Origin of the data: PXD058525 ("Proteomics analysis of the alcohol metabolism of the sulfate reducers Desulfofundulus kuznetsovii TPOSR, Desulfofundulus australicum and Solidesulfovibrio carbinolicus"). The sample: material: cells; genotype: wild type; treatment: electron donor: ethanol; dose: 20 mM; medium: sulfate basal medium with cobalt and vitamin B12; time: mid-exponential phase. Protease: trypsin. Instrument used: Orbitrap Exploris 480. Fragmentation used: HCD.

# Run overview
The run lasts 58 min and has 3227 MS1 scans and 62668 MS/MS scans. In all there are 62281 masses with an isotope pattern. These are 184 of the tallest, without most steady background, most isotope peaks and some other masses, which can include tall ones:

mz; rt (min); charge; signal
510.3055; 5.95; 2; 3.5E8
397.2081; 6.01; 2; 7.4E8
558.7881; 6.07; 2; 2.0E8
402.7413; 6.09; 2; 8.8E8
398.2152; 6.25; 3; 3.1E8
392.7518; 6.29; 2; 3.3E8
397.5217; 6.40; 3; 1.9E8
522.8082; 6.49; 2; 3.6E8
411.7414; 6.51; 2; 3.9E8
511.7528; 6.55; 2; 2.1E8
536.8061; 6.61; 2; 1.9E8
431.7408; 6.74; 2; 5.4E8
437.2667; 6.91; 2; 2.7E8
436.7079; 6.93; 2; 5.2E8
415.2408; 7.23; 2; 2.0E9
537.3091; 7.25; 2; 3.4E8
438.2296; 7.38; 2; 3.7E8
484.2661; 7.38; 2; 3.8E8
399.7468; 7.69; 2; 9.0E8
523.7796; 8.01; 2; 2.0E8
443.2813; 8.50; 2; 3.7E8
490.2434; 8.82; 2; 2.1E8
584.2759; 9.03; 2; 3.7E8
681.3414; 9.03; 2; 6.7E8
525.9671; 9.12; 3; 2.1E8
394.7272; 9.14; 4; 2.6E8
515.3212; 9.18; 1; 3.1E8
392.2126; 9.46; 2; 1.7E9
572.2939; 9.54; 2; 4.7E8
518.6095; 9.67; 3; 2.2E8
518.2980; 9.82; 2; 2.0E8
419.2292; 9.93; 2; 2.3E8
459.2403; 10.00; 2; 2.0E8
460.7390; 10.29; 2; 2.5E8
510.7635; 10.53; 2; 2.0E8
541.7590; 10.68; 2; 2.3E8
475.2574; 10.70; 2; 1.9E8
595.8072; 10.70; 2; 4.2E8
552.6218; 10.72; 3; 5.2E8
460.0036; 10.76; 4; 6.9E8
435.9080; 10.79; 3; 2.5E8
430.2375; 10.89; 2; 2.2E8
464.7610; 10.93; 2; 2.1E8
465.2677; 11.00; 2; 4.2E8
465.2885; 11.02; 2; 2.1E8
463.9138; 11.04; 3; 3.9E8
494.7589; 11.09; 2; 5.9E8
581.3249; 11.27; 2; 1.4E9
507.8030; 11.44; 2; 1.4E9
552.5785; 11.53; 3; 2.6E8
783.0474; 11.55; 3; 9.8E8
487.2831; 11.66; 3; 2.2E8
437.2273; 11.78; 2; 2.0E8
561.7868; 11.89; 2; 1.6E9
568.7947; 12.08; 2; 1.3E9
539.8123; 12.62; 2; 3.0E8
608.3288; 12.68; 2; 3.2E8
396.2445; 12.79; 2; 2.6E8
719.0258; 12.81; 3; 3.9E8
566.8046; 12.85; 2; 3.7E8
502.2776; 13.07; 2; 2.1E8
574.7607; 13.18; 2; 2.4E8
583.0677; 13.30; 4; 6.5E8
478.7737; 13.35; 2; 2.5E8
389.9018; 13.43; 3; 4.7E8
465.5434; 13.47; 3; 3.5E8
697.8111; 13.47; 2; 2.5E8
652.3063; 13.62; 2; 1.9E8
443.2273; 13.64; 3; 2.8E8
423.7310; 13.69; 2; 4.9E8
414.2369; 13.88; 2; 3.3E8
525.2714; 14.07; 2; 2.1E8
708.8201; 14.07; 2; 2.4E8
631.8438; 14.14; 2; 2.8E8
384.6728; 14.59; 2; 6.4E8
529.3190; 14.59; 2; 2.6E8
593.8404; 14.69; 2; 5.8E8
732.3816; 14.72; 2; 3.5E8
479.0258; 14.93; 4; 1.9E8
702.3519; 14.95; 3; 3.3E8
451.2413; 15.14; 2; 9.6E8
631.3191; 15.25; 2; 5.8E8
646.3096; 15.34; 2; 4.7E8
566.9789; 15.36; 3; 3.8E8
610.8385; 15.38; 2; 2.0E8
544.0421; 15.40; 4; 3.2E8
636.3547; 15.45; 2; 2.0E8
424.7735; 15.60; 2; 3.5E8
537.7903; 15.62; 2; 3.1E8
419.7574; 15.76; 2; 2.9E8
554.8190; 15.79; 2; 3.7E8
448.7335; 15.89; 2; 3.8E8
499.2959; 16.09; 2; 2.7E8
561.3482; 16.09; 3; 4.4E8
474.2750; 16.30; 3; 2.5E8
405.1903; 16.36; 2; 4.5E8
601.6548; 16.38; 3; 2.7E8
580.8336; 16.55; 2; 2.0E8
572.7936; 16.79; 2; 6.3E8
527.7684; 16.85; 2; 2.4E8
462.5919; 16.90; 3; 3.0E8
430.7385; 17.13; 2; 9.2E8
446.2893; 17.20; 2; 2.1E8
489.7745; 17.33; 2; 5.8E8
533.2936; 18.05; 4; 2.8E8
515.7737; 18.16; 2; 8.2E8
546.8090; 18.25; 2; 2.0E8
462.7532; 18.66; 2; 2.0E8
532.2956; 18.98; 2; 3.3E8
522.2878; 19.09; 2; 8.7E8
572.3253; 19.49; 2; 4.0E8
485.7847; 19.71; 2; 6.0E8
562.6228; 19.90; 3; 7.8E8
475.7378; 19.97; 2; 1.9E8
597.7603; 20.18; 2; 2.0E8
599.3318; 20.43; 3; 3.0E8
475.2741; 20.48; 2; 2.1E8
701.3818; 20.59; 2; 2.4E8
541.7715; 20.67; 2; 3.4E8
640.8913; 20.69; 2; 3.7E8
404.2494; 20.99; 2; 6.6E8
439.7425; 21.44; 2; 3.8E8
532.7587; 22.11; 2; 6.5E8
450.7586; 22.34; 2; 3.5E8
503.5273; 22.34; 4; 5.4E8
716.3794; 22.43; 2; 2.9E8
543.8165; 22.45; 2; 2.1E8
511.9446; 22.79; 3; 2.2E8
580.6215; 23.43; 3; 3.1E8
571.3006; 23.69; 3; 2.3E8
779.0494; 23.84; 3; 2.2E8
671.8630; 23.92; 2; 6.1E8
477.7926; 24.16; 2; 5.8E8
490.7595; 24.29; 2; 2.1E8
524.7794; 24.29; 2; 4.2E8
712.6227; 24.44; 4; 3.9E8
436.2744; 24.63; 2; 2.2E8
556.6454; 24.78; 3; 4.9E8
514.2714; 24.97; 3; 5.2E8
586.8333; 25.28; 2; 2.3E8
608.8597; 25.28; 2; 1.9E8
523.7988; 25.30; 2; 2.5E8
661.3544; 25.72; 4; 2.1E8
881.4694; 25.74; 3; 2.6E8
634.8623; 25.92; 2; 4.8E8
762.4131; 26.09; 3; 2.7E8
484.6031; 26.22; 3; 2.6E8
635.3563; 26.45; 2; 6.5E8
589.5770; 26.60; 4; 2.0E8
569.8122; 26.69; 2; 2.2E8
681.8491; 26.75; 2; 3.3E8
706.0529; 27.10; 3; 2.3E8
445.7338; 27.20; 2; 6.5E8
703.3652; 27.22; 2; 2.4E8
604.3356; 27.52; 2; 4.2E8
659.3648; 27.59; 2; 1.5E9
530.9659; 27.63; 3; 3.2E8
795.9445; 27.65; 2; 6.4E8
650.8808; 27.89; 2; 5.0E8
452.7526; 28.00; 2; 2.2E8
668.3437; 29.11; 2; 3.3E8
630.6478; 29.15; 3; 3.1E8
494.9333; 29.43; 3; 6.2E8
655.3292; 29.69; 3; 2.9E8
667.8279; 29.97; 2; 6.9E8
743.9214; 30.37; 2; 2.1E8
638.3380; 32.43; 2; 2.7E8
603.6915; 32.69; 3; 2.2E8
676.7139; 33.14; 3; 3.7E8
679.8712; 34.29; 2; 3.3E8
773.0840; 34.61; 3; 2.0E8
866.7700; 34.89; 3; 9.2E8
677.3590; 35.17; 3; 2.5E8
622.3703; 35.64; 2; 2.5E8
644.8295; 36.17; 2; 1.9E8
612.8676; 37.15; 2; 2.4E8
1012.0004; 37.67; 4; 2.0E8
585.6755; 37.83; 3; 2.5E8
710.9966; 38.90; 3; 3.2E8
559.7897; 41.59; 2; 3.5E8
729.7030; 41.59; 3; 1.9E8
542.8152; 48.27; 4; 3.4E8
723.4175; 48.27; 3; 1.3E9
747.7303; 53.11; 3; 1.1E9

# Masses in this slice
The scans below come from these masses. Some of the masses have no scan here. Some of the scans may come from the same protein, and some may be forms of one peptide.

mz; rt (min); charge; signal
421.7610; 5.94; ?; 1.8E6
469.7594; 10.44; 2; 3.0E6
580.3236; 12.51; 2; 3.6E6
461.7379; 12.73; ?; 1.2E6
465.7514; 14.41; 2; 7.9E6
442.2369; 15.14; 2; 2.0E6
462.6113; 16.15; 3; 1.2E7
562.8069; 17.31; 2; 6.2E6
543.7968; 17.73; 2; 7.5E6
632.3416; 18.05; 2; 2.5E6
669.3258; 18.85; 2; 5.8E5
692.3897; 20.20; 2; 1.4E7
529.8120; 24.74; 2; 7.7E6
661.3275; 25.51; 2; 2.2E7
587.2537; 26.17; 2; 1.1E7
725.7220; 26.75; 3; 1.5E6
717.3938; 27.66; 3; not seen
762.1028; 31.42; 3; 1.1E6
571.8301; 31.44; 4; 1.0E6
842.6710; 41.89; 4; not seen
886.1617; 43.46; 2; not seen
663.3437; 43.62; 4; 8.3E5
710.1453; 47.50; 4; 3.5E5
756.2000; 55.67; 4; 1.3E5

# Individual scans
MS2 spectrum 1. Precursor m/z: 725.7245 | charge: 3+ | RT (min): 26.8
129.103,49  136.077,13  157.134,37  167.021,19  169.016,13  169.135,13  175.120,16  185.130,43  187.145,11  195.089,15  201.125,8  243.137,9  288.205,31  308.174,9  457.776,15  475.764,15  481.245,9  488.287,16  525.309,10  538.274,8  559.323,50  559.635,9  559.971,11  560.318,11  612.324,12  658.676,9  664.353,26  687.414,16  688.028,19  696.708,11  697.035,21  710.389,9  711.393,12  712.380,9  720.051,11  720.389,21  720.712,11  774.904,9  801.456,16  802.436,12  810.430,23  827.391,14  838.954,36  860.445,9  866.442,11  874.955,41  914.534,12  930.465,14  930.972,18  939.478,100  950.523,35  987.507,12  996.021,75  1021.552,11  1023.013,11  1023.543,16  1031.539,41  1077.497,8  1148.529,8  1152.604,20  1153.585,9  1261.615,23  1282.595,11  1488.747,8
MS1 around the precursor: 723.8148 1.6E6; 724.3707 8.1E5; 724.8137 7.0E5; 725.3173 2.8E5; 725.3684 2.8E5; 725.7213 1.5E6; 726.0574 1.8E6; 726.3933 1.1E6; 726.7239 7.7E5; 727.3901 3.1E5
Assignment: LAIEEAERAYDLNKAAELR
P(correct): 99%
Protein: Chaperone protein ClpB (clpB, A0A4P6HKD8, Solidesulfovibrio carbinolicus)
Assignments: 136.077: Y immonium | 157.134: a2 | 175.120: y1 | 185.130: b2 | 243.137: internal-IE | 288.205: y2 | 457.776: y8^2 | 488.287: y4 | 559.323: y5 | 664.353: y17^3 | 687.414: y6 | 688.028: y18^3 | 710.389: y12^2 | 720.051: precursor-NH3^3 | 720.389: precursor-NH3^3 13C | 801.456: y7 | 810.430: y14^2 | 866.442: y15-NH3^2 | 874.955: y15^2 | 930.465: y16-H2O^2 | 930.972: y16-NH3^2 | 939.478: y16^2 | 987.507: y17-NH3^2 | 996.021: y17^2 | 1023.013: y18-NH3^2 | 1031.539: y18^2 | 1261.615: b11 | 1488.747: b13

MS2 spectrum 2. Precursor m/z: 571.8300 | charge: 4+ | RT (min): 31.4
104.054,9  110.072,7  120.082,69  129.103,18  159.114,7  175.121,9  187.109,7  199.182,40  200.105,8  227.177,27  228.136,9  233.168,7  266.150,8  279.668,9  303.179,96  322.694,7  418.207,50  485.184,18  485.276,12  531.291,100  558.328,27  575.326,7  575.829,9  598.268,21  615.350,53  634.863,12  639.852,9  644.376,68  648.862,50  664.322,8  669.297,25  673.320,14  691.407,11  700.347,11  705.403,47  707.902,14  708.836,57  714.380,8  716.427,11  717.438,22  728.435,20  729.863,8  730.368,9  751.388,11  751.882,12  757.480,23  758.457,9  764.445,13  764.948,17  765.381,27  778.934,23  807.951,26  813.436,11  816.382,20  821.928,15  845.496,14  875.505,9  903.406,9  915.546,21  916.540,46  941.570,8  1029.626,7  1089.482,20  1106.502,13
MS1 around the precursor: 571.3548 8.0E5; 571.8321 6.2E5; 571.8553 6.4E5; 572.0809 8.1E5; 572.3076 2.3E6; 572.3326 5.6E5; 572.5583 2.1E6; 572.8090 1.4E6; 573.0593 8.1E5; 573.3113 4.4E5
Assignment: AGLKDPGRPIGSFIFLGPTGVGK
P(correct): 90%
Protein: Chaperone protein ClpB (clpB, A0A4P6HKD8, Solidesulfovibrio carbinolicus)
Assignments: 120.082: F immonium | 129.103: y1-H2O | 187.109: y2-NH3 | 279.668: y6^2 | 485.276: b5 | 558.328: y6 | 575.326: b12^2 | 575.829: b12^2 13C | 615.350: y7 | 639.852: b13-H2O^2 | 648.862: b13^2 | 705.403: b14^2 | 728.435: y8 | 778.934: b15^2 | 875.505: y9
Probably co-isolated: MTDHIAFSADKQALLLLDQR (4+, m/z 572.31): 175.121: y1 | 303.179: y2 | 418.207: y3 | 485.184: b4 | 531.291: y4 | 598.268: b5 | 644.376: y5 | 816.382: b7 | 903.406: b8 | 1089.482: b10

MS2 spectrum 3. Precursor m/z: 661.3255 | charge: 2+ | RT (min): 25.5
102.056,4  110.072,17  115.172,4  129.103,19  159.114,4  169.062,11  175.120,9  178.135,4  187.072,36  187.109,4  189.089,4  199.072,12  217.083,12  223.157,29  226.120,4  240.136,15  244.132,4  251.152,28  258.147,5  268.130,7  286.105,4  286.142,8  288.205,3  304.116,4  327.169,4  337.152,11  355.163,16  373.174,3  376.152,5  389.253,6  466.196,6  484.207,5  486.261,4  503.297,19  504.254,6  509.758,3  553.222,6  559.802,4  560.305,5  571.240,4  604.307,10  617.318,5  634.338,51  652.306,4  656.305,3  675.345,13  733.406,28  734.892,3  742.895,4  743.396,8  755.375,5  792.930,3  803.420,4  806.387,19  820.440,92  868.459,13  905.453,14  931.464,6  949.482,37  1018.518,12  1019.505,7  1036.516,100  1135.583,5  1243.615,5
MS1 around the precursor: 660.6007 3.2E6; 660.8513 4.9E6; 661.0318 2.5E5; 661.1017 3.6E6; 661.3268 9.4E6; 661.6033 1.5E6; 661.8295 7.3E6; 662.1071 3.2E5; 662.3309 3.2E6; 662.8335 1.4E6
Assignment: EGVSESVMNTLR
P(correct): 90%
Protein: Chaperone protein ClpB (clpB, A0A4P6HKD8, Solidesulfovibrio carbinolicus)
Assignments: 102.056: a1 | 159.114: internal-VS-CO | 169.062: b2-H2O | 175.120: y1 | 187.072: b2 | 187.109: internal-VS | 189.089: internal-SE-CO | 199.072: internal-SE-H2O | 217.083: internal-SE | 226.120: internal-GVS-H2O | 244.132: internal-GVS | 258.147: a3 | 268.130: b3-H2O | 286.105: internal-SES-H2O | 286.142: b3 | 288.205: y2 | 304.116: internal-SES | 355.163: b4-H2O | 373.174: b4 | 389.253: y3 | 484.207: b5-H2O | 503.297: y4 | 509.758: y9-H2O^2 | 571.240: b6-H2O | 634.338: y5 | 733.406: y6 | 803.420: y7-NH3 | 820.440: y7 | 931.464: y8-H2O | 949.482: y8 | 1036.516: y9 | 1135.583: y10
Probably co-isolated: HLPTGREDVIPYDKLVMATGSSPR (4+, m/z 660.60): 251.152: b2 | 604.307: y6 | 675.345: y7 | 806.387: y8 | 905.453: y9

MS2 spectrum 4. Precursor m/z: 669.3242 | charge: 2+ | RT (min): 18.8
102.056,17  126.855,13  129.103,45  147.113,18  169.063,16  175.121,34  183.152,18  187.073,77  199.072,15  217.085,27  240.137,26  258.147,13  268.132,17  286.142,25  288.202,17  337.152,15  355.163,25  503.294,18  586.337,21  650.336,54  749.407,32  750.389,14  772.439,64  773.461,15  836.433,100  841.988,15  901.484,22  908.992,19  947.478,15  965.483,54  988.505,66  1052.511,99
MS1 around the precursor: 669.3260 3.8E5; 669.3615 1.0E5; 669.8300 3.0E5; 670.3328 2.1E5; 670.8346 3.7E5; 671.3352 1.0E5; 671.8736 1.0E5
Against scan 3, the neutral mass is about 16.00 Da heavier. Recurring here: that scan's b2, b3, y1, y2 and y4. Moved by the same mass: that scan's y5 to 650.336, y6 to 749.407, y7 to 836.433, y8 to 965.483, y9 to 1052.511.
Assignment: EGVSESVM(+15.99)NTLR
P(correct): 99%
Protein: Chaperone protein ClpB (clpB, A0A4P6HKD8, Solidesulfovibrio carbinolicus)
Assignments: 102.056: a1 | 169.063: b2-H2O | 175.121: y1 | 187.073: b2 | 199.072: internal-SE-H2O | 217.085: internal-SE | 258.147: a3 | 268.132: b3-H2O | 286.142: b3 | 288.202: y2 | 355.163: b4-H2O | 503.294: y4 | 586.337: y5-CH4SO | 650.336: y5 | 749.407: y6 | 772.439: y7-CH4SO | 836.433: y7 | 901.484: y8-CH4SO | 947.478: y8-H2O | 965.483: y8 | 1052.511: y9

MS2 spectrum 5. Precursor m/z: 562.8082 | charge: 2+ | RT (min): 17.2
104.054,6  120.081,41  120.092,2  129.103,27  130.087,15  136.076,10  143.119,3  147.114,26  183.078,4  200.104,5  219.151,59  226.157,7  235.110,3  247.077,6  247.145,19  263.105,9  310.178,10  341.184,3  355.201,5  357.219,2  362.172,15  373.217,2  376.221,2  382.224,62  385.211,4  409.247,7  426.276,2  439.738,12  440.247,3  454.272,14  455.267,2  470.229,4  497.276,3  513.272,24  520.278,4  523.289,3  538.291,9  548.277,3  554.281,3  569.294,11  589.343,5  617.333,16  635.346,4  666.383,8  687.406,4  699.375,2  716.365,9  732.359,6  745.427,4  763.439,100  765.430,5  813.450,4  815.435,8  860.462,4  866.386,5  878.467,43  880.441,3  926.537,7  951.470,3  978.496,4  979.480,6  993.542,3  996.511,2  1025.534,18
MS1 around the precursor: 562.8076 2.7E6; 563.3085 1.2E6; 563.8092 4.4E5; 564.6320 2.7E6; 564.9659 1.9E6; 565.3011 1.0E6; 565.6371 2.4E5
Assignment: VFDPKEVYK
P(correct): 99%
Protein: Phosphoribosyl-AMP cyclohydrolase (hisI, A0A4P6HG97, Solidesulfovibrio carbinolicus)
Assignments: 120.081: F immonium | 129.103: y1-H2O | 130.087: y1-NH3 | 136.076: Y immonium | 147.114: y1 | 219.151: a2 | 226.157: internal-PK | 235.110: internal-FD-CO | 247.145: b2 | 263.105: internal-FD | 310.178: y2 | 341.184: internal-DPK | 355.201: internal-PKE | 362.172: b3 | 373.217: y6-H2O^2 | 382.224: y6^2 | 409.247: y3 | 439.738: y7^2 | 454.272: internal-PKEV | 470.229: internal-DPKE | 513.272: y8^2 | 520.278: y4-H2O | 538.291: y4 | 617.333: internal-PKEVY | 666.383: y5 | 716.365: b6 | 745.427: y6-H2O | 763.439: y6 | 815.435: b7 | 860.462: y7-H2O | 878.467: y7 | 978.496: b8 | 1025.534: y8
Probably co-isolated: MDLNKFTQK (2+, m/z 562.80): 247.077: b2 | 376.221: y3 | 523.289: y4 | 765.430: y6 | 993.542: y8

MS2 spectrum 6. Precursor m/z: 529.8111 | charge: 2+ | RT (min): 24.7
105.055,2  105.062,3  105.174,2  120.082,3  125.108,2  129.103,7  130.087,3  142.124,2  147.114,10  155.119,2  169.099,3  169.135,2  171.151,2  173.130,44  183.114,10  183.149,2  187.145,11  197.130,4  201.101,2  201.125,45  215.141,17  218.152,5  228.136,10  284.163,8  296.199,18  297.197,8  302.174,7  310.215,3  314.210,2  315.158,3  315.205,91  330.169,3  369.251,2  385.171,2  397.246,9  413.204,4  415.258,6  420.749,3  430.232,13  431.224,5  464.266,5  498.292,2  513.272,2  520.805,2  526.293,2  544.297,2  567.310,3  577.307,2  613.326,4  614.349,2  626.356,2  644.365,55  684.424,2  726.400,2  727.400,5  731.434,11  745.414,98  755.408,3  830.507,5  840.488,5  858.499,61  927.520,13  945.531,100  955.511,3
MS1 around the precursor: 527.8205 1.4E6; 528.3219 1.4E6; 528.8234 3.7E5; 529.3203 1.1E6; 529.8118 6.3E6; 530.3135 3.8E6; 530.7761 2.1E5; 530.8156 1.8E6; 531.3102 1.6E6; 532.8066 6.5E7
Assignment: ISLTLTDPAK
P(correct): 99%
Protein: Chaperone protein ClpB (clpB, A0A4P6HKD8, Solidesulfovibrio carbinolicus)
Assignments: 129.103: y1-H2O | 130.087: y1-NH3 | 147.114: y1 | 169.099: internal-PA | 173.130: a2 | 183.114: b2-H2O | 187.145: internal-LT-CO | 197.130: internal-LT-H2O | 201.125: b2 | 215.141: internal-LT | 218.152: y2 | 284.163: internal-SLT-H2O | 296.199: b3-H2O | 302.174: internal-SLT | 314.210: b3 | 315.205: y3 | 330.169: internal-LTD | 385.171: internal-TDPA | 397.246: b4-H2O | 413.204: y4-NH3 | 415.258: b4 | 420.749: y8-H2O^2 | 430.232: y4 | 464.266: y9-H2O^2 | 513.272: y5-H2O | 520.805: precursor-H2O^2 | 626.356: y6-H2O | 644.365: y6 | 727.400: y7-H2O | 745.414: y7 | 840.488: y8-H2O | 858.499: y8 | 927.520: y9-H2O | 945.531: y9

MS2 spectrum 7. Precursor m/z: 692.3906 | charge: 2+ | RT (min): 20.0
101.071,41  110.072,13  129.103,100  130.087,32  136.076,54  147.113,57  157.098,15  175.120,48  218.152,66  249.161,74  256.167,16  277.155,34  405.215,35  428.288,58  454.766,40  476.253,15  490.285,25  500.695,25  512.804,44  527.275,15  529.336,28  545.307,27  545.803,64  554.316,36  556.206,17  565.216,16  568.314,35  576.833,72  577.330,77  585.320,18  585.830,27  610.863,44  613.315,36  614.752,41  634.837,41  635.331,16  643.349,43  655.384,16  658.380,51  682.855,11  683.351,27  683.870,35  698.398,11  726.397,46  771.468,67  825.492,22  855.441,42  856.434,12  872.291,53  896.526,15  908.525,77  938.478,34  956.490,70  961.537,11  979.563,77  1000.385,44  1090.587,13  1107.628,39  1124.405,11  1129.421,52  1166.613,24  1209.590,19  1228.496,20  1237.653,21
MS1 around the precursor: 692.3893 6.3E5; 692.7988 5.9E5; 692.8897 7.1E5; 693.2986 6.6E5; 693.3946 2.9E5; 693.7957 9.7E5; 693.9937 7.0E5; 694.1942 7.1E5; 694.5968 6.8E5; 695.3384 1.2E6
Assignment: YLQAHIETPLAK
P(correct): 99%
Protein: Chaperone protein ClpB (clpB, A0A4P6HKD8, Solidesulfovibrio carbinolicus)
Assignments: 101.071: Q immonium | 110.072: H immonium | 129.103: y1-H2O | 130.087: y1-NH3 | 136.076: Y immonium | 147.113: y1 | 218.152: y2 | 249.161: a2 | 277.155: b2 | 405.215: b3 | 428.288: y4 | 454.766: y8^2 | 476.253: b4 | 490.285: y9^2 | 527.275: b9^2 | 529.336: y5 | 545.307: y10-H2O^2 | 545.803: y10-NH3^2 | 554.316: y10^2 | 585.320: a5 | 610.863: y11^2 | 613.315: b5 | 658.380: y6 | 683.870: precursor-NH3^2 | 698.398: a6 | 726.397: b6 | 771.468: y7 | 855.441: b7 | 908.525: y8 | 938.478: b8-H2O | 956.490: b8 | 979.563: y9 | 1090.587: y10-NH3 | 1107.628: y10 | 1237.653: b11

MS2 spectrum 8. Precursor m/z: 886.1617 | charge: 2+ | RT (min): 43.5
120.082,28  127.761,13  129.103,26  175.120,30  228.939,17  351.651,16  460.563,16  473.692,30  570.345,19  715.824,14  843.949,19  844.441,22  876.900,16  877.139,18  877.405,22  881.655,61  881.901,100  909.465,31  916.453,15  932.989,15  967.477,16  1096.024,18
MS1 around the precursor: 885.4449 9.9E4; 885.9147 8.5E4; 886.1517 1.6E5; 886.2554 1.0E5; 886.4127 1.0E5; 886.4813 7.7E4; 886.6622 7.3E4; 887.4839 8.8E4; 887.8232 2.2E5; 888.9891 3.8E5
Assignment: no peptide assigned

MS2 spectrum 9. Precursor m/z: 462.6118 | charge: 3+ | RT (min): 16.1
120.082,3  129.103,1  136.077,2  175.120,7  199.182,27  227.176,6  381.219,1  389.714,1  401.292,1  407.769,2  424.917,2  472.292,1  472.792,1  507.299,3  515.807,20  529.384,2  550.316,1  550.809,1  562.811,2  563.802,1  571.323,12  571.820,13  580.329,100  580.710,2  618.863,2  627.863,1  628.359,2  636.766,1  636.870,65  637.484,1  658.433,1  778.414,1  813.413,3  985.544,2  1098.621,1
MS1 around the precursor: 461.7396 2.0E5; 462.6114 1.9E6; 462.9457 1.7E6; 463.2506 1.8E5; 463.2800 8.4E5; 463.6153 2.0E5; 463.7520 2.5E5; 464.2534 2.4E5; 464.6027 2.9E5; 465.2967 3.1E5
Assignment: LLESEREKLLR
P(correct): 99%
Protein: Chaperone protein ClpB (clpB, A0A4P6HKD8, Solidesulfovibrio carbinolicus)
Assignments: 175.120: y1 | 199.182: a2 | 227.176: b2 | 401.292: y3 | 407.769: y6^2 | 424.917: y10^3 | 472.292: y7^2 | 472.792: y7^2 13C | 507.299: y8-NH3^2 | 515.807: y8^2 | 529.384: y4 | 571.323: y9-H2O^2 | 571.820: y9-NH3^2 | 580.329: y9^2 | 627.863: y10-H2O^2 | 628.359: y10-NH3^2 | 636.870: y10^2 | 658.433: y5 | 985.544: b8 | 1098.621: b9

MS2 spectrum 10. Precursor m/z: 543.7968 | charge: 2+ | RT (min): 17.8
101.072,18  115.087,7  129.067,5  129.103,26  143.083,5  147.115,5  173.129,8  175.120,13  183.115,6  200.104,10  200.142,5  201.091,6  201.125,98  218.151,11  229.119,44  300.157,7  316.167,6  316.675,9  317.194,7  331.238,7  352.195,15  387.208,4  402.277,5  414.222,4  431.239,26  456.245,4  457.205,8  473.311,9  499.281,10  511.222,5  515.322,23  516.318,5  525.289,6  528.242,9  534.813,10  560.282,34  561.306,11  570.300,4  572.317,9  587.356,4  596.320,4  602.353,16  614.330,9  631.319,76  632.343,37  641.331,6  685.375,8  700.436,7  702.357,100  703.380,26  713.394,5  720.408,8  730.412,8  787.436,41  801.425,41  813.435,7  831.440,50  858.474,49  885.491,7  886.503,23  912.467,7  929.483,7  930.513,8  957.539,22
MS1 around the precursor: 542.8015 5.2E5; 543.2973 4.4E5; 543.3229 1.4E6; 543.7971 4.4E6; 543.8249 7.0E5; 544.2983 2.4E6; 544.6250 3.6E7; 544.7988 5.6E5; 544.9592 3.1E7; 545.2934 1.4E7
Assignment: DLAGQEAAIAK
P(correct): 99%
Protein: Chaperone protein ClpB (clpB, A0A4P6HKD8, Solidesulfovibrio carbinolicus)
Assignments: 101.072: Q immonium | 129.103: y1-H2O | 147.115: y1 | 200.142: y2-H2O | 201.125: a2 | 218.151: y2 | 229.119: b2 | 300.157: b3 | 331.238: y3 | 402.277: y4 | 473.311: y5 | 602.353: y6 | 713.394: y7-NH3 | 730.412: y7 | 787.436: y8 | 858.474: y9
Probably co-isolated: KSTPFAAQVAAENAAR (3+, m/z 544.63): 175.120: y1 | 317.194: y3 | 431.239: y4 | 560.282: y5 | 561.306: b5 | 631.319: y6 | 632.343: b6 | 702.357: y7 | 703.380: b7 | 801.425: y8 | 831.440: b8 | 929.483: y9 | 930.513: b9

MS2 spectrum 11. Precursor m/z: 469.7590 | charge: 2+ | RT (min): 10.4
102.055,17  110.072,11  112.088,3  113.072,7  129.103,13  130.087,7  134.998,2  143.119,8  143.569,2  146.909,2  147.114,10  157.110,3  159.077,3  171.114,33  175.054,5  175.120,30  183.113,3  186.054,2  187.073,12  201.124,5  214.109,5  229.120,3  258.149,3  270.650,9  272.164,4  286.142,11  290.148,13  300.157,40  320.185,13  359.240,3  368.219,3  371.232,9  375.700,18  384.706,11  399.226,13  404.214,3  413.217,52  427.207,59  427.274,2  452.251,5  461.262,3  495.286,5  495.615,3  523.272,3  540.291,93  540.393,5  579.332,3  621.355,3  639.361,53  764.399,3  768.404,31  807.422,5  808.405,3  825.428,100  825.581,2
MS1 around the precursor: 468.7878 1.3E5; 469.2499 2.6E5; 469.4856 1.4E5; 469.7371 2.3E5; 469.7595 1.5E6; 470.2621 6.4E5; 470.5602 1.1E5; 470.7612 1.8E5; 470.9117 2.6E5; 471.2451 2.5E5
Assignment: LGEVLHDR
P(correct): 99%
Protein: Chaperone protein ClpB (clpB, A0A4P6HKD8, Solidesulfovibrio carbinolicus)
Assignments: 102.055: E immonium | 110.072: H immonium | 112.088: R-NH3 immonium | 143.119: a2 | 157.110: y1-H2O | 159.077: internal-GE-CO | 171.114: b2 | 175.120: y1 | 187.073: internal-GE | 201.124: internal-EV-CO | 229.120: internal-EV | 270.650: y4^2 | 272.164: a3 | 286.142: internal-GEV | 290.148: y2 | 300.157: b3 | 320.185: y5^2 | 371.232: a4 | 375.700: y6-H2O^2 | 384.706: y6^2 | 399.226: b4 | 404.214: y7-H2O^2 | 413.217: y7^2 | 427.207: y3 | 540.291: y4 | 621.355: y5-H2O | 639.361: y5 | 764.399: b7 | 768.404: y6 | 807.422: y7-H2O | 808.405: y7-NH3 | 825.428: y7

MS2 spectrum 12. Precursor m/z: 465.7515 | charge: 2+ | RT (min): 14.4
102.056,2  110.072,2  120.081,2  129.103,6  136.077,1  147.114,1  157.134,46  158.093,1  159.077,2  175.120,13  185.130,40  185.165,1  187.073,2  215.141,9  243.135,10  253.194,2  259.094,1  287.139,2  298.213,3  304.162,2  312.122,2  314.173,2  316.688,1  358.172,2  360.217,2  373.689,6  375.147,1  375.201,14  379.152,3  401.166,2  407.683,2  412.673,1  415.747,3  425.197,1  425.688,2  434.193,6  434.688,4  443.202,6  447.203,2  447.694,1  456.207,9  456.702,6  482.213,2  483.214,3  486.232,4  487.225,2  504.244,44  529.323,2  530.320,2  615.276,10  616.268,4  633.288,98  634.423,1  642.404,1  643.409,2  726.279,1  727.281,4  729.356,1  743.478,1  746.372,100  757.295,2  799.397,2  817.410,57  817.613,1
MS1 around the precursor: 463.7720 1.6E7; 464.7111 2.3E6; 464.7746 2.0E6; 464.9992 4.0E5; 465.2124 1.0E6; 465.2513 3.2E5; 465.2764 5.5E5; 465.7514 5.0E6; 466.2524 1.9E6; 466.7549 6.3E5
Against scan 1, the neutral mass is about 1244.66 Da lighter. The peaks in common include that scan's b2 and y1. Shifted by that mass, divided by the ion's charge: scan 1's y17^2 to 373.689 (y6^2 here).
Assignment: LAIEEAER
P(correct): 99%
Protein: Chaperone protein ClpB (clpB, A0A4P6HKD8, Solidesulfovibrio carbinolicus)
Assignments: 102.056: E immonium | 157.134: a2 | 158.093: y1-NH3 | 175.120: y1 | 185.130: b2 | 215.141: internal-IE-CO | 243.135: internal-IE | 259.094: internal-EE | 287.139: y2-NH3 | 298.213: b3 | 304.162: y2 | 314.173: internal-AIE | 358.172: y3-NH3 | 373.689: y6^2 | 375.201: y3 | 486.232: y4-H2O | 504.244: y4 | 615.276: y5-H2O | 633.288: y5 | 746.372: y6 | 799.397: y7-H2O | 817.410: y7

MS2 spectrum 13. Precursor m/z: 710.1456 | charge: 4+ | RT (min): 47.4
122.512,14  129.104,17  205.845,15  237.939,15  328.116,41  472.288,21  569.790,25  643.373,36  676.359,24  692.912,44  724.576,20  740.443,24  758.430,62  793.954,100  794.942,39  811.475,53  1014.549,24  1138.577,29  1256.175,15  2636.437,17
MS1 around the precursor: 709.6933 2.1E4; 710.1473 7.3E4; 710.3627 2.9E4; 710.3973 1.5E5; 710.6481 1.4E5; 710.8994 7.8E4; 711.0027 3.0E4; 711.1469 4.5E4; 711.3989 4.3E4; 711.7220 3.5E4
Assignment: LIREEVAPDDIAMVISRWTGIPVTR
P(correct): 90%
Protein: Chaperone protein ClpB (clpB, A0A4P6HKD8, Solidesulfovibrio carbinolicus)
Assignments: 328.116: internal-PDD | 472.288: y4 | 569.790: b10^2 | 643.373: y11^2 | 676.359: y18^3 | 692.912: y12^2 | 740.443: b6 | 758.430: y13^2 | 793.954: y14^2 | 811.475: b7 | 1138.577: b10

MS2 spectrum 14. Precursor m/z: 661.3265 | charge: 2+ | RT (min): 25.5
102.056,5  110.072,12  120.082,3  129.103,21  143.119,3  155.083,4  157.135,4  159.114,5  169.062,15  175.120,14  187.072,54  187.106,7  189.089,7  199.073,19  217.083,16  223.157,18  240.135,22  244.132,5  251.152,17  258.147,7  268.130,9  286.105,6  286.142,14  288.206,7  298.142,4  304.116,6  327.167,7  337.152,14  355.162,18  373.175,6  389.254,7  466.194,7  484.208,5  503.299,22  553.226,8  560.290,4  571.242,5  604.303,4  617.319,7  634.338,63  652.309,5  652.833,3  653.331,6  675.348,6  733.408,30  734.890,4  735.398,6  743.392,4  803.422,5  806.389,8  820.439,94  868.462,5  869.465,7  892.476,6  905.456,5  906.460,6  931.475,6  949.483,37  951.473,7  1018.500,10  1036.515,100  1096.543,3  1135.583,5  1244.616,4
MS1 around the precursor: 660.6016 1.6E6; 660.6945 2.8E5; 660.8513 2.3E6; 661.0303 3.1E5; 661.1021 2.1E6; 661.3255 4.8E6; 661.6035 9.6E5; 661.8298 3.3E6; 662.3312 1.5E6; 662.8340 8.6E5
The same precursor as scan 3 and at about the same time. The peaks in common include that scan's y3, y4, y5, y6, y7, y8, y9 and y10.
Assignment: EGVSESVMNTLR
P(correct): 99%
Protein: Chaperone protein ClpB (clpB, A0A4P6HKD8, Solidesulfovibrio carbinolicus)
Assignments: 102.056: a1 | 169.062: b2-H2O | 175.120: y1 | 187.072: b2 | 189.089: internal-SE-CO | 199.073: internal-SE-H2O | 217.083: internal-SE | 244.132: internal-GVS | 258.147: a3 | 268.130: b3-H2O | 286.105: internal-SES-H2O | 286.142: b3 | 288.206: y2 | 304.116: internal-SES | 355.162: b4-H2O | 373.175: b4 | 389.254: y3 | 484.208: b5-H2O | 503.299: y4 | 571.242: b6-H2O | 634.338: y5 | 733.408: y6 | 820.439: y7 | 931.475: y8-H2O | 949.483: y8 | 1018.500: y9-H2O | 1036.515: y9 | 1135.583: y10

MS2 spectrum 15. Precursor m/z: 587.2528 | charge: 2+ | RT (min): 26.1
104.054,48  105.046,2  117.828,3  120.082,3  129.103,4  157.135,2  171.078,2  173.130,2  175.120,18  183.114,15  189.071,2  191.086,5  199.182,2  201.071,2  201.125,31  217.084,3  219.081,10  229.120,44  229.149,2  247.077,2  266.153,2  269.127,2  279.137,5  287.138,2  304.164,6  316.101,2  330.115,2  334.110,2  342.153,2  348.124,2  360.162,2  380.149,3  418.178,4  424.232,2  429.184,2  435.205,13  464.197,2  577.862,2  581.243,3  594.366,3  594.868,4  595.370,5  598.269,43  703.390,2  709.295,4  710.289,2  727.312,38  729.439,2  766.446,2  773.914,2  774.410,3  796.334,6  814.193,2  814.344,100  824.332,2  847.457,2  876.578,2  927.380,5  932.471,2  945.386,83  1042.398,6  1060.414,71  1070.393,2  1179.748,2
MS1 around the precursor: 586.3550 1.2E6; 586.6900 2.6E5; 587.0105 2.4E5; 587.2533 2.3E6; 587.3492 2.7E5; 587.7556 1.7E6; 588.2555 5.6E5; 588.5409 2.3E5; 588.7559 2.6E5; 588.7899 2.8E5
Assignment: LDMSEYMER
P(correct): 99%
Protein: Chaperone protein ClpB (clpB, A0A4P6HKD8, Solidesulfovibrio carbinolicus)
Assignments: 104.054: M immonium | 175.120: y1 | 191.086: internal-MS-CO | 201.071: internal-MS-H2O | 201.125: a2 | 217.084: internal-SE | 219.081: internal-MS | 229.120: b2 | 247.077: internal-DM | 287.138: y2-NH3 | 304.164: y2 | 316.101: internal-DMS-H2O | 330.115: internal-MSE-H2O | 334.110: internal-DMS | 342.153: b3-H2O | 348.124: internal-MSE | 360.162: b3 | 380.149: internal-SEY | 418.178: y3-NH3 | 429.184: b4-H2O | 435.205: y3 | 581.243: y4-NH3 | 598.269: y4 | 709.295: y5-H2O | 710.289: y5-NH3 | 727.312: y5 | 796.334: y6-H2O | 814.344: y6 | 927.380: y7-H2O | 945.386: y7 | 1042.398: y8-H2O | 1060.414: y8

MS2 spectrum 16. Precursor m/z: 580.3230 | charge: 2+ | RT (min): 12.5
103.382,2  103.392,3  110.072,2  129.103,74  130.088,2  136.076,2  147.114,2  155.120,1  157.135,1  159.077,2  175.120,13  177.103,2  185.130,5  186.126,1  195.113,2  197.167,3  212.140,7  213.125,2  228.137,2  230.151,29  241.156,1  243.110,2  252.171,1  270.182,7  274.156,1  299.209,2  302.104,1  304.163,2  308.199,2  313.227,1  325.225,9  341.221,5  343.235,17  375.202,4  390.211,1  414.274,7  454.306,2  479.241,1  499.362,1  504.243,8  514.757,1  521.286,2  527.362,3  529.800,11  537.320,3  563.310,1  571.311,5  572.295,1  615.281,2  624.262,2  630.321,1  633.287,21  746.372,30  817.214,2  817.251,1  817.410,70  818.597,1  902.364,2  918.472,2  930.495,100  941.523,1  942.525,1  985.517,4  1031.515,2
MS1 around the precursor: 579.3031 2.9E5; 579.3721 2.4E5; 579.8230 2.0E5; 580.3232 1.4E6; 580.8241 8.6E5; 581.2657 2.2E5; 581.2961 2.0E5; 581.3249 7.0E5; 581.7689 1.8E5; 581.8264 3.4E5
Against scan 12, the neutral mass is about 229.14 Da heavier. The peaks in common include that scan's y1, y2, y3, y4, y5, y6 and y7. Moved by the same mass: that scan's b2 to 414.274 (b4 here), b3 to 527.362 (b5 here).
Assignment: TKLAIEEAER
P(correct): 99%
Protein: Chaperone protein ClpB (clpB, A0A4P6HKD8, Solidesulfovibrio carbinolicus)
Assignments: 157.135: internal-LA-CO | 175.120: y1 | 185.130: internal-LA | 212.140: b2-H2O | 213.125: b2-NH3 | 230.151: b2 | 304.163: y2 | 313.227: internal-KLA | 325.225: b3-H2O | 343.235: b3 | 375.202: y3 | 414.274: b4 | 499.362: a5 | 504.243: y4 | 521.286: y9-NH3^2 | 527.362: b5 | 529.800: y9^2 | 571.311: precursor-H2O^2 | 615.281: y5-H2O | 633.287: y5 | 746.372: y6 | 817.410: y7 | 930.495: y8 | 985.517: b9

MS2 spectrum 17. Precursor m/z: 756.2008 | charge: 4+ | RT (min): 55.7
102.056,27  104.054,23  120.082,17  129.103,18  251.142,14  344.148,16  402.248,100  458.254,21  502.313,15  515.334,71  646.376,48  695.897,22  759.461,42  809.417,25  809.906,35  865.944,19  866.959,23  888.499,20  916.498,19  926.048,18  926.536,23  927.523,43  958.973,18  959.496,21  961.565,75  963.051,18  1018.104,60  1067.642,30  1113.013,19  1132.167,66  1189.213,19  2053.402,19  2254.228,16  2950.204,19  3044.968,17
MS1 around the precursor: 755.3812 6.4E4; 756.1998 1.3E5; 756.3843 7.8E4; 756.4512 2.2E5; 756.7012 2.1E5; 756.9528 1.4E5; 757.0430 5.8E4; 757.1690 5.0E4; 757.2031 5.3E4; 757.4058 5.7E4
Assignment: VDEVVLFKPLLREQIAAIVELMLGGLR
P(correct): 90%
Protein: Chaperone protein ClpB (clpB, A0A4P6HKD8, Solidesulfovibrio carbinolicus)
Assignments: 102.056: E immonium | 104.054: M immonium | 120.082: F immonium | 344.148: b3 | 402.248: y4 | 515.334: y5 | 646.376: y6 | 759.461: y7 | 888.499: y8 | 926.048: b16^2 | 961.565: b17^2 | 1018.104: b18^2 | 1067.642: b19^2 | 1132.167: b20^2

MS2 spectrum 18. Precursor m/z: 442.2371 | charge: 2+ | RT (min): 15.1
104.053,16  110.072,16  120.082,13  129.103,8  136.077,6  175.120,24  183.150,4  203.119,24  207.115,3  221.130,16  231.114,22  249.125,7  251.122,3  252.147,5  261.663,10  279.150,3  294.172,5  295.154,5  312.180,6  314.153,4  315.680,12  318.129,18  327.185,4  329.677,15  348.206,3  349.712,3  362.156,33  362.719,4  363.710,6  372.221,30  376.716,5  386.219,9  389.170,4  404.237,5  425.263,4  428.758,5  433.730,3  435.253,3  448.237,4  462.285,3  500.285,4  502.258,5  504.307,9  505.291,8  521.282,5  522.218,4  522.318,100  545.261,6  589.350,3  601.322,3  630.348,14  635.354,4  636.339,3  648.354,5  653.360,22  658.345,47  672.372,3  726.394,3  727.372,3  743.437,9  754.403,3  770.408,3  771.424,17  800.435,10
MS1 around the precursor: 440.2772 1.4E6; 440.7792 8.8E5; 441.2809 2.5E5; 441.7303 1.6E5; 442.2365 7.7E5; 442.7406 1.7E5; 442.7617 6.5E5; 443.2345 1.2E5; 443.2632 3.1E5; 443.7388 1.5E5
Assignment: no reliable match

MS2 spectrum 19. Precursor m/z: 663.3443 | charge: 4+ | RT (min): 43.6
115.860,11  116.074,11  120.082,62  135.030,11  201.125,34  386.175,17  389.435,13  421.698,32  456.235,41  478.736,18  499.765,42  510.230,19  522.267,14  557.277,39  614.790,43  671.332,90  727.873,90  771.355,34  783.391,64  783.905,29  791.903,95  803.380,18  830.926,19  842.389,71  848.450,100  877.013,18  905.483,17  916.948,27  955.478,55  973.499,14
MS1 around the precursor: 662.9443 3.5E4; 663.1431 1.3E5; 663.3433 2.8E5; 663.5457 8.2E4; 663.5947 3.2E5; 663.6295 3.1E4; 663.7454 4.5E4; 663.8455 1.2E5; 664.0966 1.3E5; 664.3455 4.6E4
Assignment: AHSDVFNALLQILDDGRLTDSHGR
P(correct): 90%
Protein: Chaperone protein ClpB (clpB, A0A4P6HKD8, Solidesulfovibrio carbinolicus)
Assignments: 120.082: F immonium | 386.175: b7^2 | 421.698: b8^2 | 456.235: y4 | 499.765: y9^2 | 510.230: b5 | 557.277: y10^2 | 614.790: y11^2 | 671.332: y12^2 | 727.873: y13^2 | 771.355: b7 | 783.391: y14-NH3^2 | 791.903: y14^2 | 842.389: b8 | 848.450: y15^2 | 955.478: b9

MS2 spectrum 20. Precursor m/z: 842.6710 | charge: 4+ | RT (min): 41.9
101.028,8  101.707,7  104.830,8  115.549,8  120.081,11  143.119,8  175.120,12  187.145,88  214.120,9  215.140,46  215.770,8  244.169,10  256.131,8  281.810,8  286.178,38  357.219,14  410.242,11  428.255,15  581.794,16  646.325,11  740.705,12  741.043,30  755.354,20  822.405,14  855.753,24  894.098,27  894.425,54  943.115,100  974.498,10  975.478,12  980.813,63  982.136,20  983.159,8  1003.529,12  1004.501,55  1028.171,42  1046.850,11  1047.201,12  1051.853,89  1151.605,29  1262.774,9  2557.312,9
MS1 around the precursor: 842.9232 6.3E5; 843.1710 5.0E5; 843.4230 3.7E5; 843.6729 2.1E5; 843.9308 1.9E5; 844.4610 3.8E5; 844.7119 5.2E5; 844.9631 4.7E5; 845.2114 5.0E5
Assignment: TLAAALFDTEDNIVRLDMSEYMERHTVAR
P(correct): 90%
Protein: Chaperone protein ClpB (clpB, A0A4P6HKD8, Solidesulfovibrio carbinolicus)
Assignments: 120.081: F immonium | 175.120: y1 | 187.145: a2 | 214.120: internal-AAA | 215.140: b2 | 286.178: b3 | 357.219: b4 | 410.242: b5-H2O | 428.255: b5 | 581.794: y9^2 | 646.325: y10^2 | 740.705: y18^3 | 741.043: y18^3 13C | 755.354: y12^2 | 855.753: y21^3 | 894.098: y22^3 | 894.425: y22^3 13C | 943.115: y23^3 | 980.813: y24^3 | 1004.501: y25^3 | 1028.171: y26^3 | 1051.853: y27^3

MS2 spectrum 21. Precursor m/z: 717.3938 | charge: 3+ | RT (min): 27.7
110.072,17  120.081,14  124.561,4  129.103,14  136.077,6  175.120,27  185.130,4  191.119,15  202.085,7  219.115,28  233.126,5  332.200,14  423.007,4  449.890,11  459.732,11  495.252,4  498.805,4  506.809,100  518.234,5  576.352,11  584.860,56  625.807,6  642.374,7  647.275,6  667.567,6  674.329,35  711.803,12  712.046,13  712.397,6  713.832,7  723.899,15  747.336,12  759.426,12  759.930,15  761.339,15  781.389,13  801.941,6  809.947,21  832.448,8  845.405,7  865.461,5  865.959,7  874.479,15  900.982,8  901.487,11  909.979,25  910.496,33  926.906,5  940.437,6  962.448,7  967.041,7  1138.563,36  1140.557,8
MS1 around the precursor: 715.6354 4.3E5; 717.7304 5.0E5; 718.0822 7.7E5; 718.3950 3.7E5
Assignment: AFIAETAYDPVFGARPLRR
P(correct): 99%
Protein: Chaperone protein ClpB (clpB, A0A4P6HKD8, Solidesulfovibrio carbinolicus)
Assignments: 120.081: F immonium | 136.077: Y immonium | 175.120: y1 | 185.130: internal-IA | 191.119: a2 | 219.115: b2 | 332.200: b3 | 576.352: y10-NH3^2 | 584.860: y10^2 | 642.374: y11^2 | 723.899: y12^2 | 759.426: y13^2 | 759.930: y13^2 13C | 809.947: y14^2 | 865.461: y15-H2O^2 | 865.959: y15-NH3^2 | 874.479: y15^2 | 900.982: y16-H2O^2 | 901.487: y16-NH3^2 | 909.979: y16^2

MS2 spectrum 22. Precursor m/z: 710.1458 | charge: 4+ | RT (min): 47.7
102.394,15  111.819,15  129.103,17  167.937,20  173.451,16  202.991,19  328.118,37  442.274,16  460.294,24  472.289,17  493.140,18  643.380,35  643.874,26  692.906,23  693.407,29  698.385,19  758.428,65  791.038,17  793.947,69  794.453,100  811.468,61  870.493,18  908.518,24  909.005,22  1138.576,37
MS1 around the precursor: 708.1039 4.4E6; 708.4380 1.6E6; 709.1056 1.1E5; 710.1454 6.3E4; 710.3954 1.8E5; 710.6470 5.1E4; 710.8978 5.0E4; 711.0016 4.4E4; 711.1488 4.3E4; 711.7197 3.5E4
Same precursor as scan 13 and at about the same time. Recurring here: that scan's b7, b10, y4, y11^2, y12^2, y13^2 and y14^2.
Assignment: LIREEVAPDDIAMVISRWTGIPVTR
P(correct): 90%
Protein: Chaperone protein ClpB (clpB, A0A4P6HKD8, Solidesulfovibrio carbinolicus)
Assignments: 472.289: y4 | 643.380: y11^2 | 692.906: y12^2 | 693.407: y12^2 13C | 758.428: y13^2 | 793.947: y14^2 | 794.453: y14^2 13C | 811.468: b7 | 908.518: b8 | 1138.576: b10

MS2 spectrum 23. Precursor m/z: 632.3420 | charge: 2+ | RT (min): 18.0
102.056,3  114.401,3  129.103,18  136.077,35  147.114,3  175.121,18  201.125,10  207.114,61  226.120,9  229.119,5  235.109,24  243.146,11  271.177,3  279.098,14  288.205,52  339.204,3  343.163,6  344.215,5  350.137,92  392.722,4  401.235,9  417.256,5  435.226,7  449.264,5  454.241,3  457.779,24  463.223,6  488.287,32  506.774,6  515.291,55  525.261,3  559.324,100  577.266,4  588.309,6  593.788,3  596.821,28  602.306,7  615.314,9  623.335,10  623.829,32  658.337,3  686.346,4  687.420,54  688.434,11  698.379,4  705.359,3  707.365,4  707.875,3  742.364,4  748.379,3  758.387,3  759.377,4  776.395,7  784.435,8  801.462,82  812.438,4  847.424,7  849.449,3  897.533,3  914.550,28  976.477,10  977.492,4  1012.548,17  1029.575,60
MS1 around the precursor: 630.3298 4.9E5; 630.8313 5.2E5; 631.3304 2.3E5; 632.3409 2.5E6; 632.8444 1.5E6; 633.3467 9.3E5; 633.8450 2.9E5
Against scan 1, the neutral mass is about 911.48 Da lighter. Shared peaks include scan 1's y1, y2, y4, y5, y6, y7 and y8^2. Shifted by that mass: scan 1's b11 to 350.137 (b3 here), b13 to 577.266 (b5 here).
Assignment: AYDLNKAAELR
P(correct): 99%
Protein: Chaperone protein ClpB (clpB, A0A4P6HKD8, Solidesulfovibrio carbinolicus)
Assignments: 102.056: E immonium | 136.077: Y immonium | 175.121: y1 | 201.125: internal-DL-CO | 207.114: a2 | 229.119: internal-DL | 235.109: b2 | 243.146: internal-NK | 271.177: y2-NH3 | 279.098: internal-YD | 288.205: y2 | 343.163: internal-DLN | 344.215: y6^2 | 350.137: b3 | 392.722: y7-NH3^2 | 401.235: y7^2 | 435.226: a4 | 449.264: y8-NH3^2 | 457.779: y8^2 | 463.223: b4 | 488.287: y4 | 506.774: y9-NH3^2 | 515.291: y9^2 | 559.324: y5 | 577.266: b5 | 588.309: y10-NH3^2 | 596.821: y10^2 | 623.335: precursor-H2O^2 | 623.829: precursor-NH3^2 | 687.420: y6 | 705.359: b6 | 758.387: b7-H2O | 759.377: b7-NH3 | 776.395: b7 | 784.435: y7-NH3 | 801.462: y7 | 897.533: y8-NH3 | 914.550: y8 | 976.477: b9 | 1012.548: y9-NH3 | 1029.575: y9

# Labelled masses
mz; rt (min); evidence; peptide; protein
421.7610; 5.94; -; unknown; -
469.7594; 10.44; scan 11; LGEVLHDR; clpB
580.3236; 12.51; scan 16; TKLAIEEAER; clpB
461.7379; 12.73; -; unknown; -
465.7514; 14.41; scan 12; LAIEEAER; clpB
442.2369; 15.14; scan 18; unknown; -
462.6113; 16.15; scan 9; LLESEREKLLR; clpB
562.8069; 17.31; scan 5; VFDPKEVYK; hisI
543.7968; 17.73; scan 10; DLAGQEAAIAK; clpB
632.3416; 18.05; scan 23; AYDLNKAAELR; clpB
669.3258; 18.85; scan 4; EGVSESVM(+15.99)NTLR; clpB
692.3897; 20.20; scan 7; YLQAHIETPLAK; clpB
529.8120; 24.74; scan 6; ISLTLTDPAK; clpB
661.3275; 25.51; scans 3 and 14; EGVSESVMNTLR; clpB
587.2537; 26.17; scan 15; LDMSEYMER; clpB
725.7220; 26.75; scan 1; LAIEEAERAYDLNKAAELR; clpB
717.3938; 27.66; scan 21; AFIAETAYDPVFGARPLRR; clpB
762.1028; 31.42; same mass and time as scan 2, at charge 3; AGLKDPGRPIGSFIFLGPTGVGK; clpB
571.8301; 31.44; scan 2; AGLKDPGRPIGSFIFLGPTGVGK; clpB
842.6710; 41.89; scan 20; TLAAALFDTEDNIVRLDMSEYMERHTVAR; clpB
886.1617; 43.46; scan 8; unknown; -
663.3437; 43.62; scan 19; AHSDVFNALLQILDDGRLTDSHGR; clpB
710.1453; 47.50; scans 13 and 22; LIREEVAPDDIAMVISRWTGIPVTR; clpB
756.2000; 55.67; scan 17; VDEVVLFKPLLREQIAAIVELMLGGLR; clpB

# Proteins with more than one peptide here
- Scans 1, 2, 3, 4, 6, 7, 9, 10, 11, 12, 13, 14, 15, 16, 17, 19, 20, 21, 22 and 23: 17 peptides of Chaperone protein ClpB (clpB, A0A4P6HKD8, Solidesulfovibrio carbinolicus). These scans cover residues 487-507, 517-527, 534-577, 597-619, 625-653, 690-713, 745-756, 767-793 and 801-841 of its 866 residues.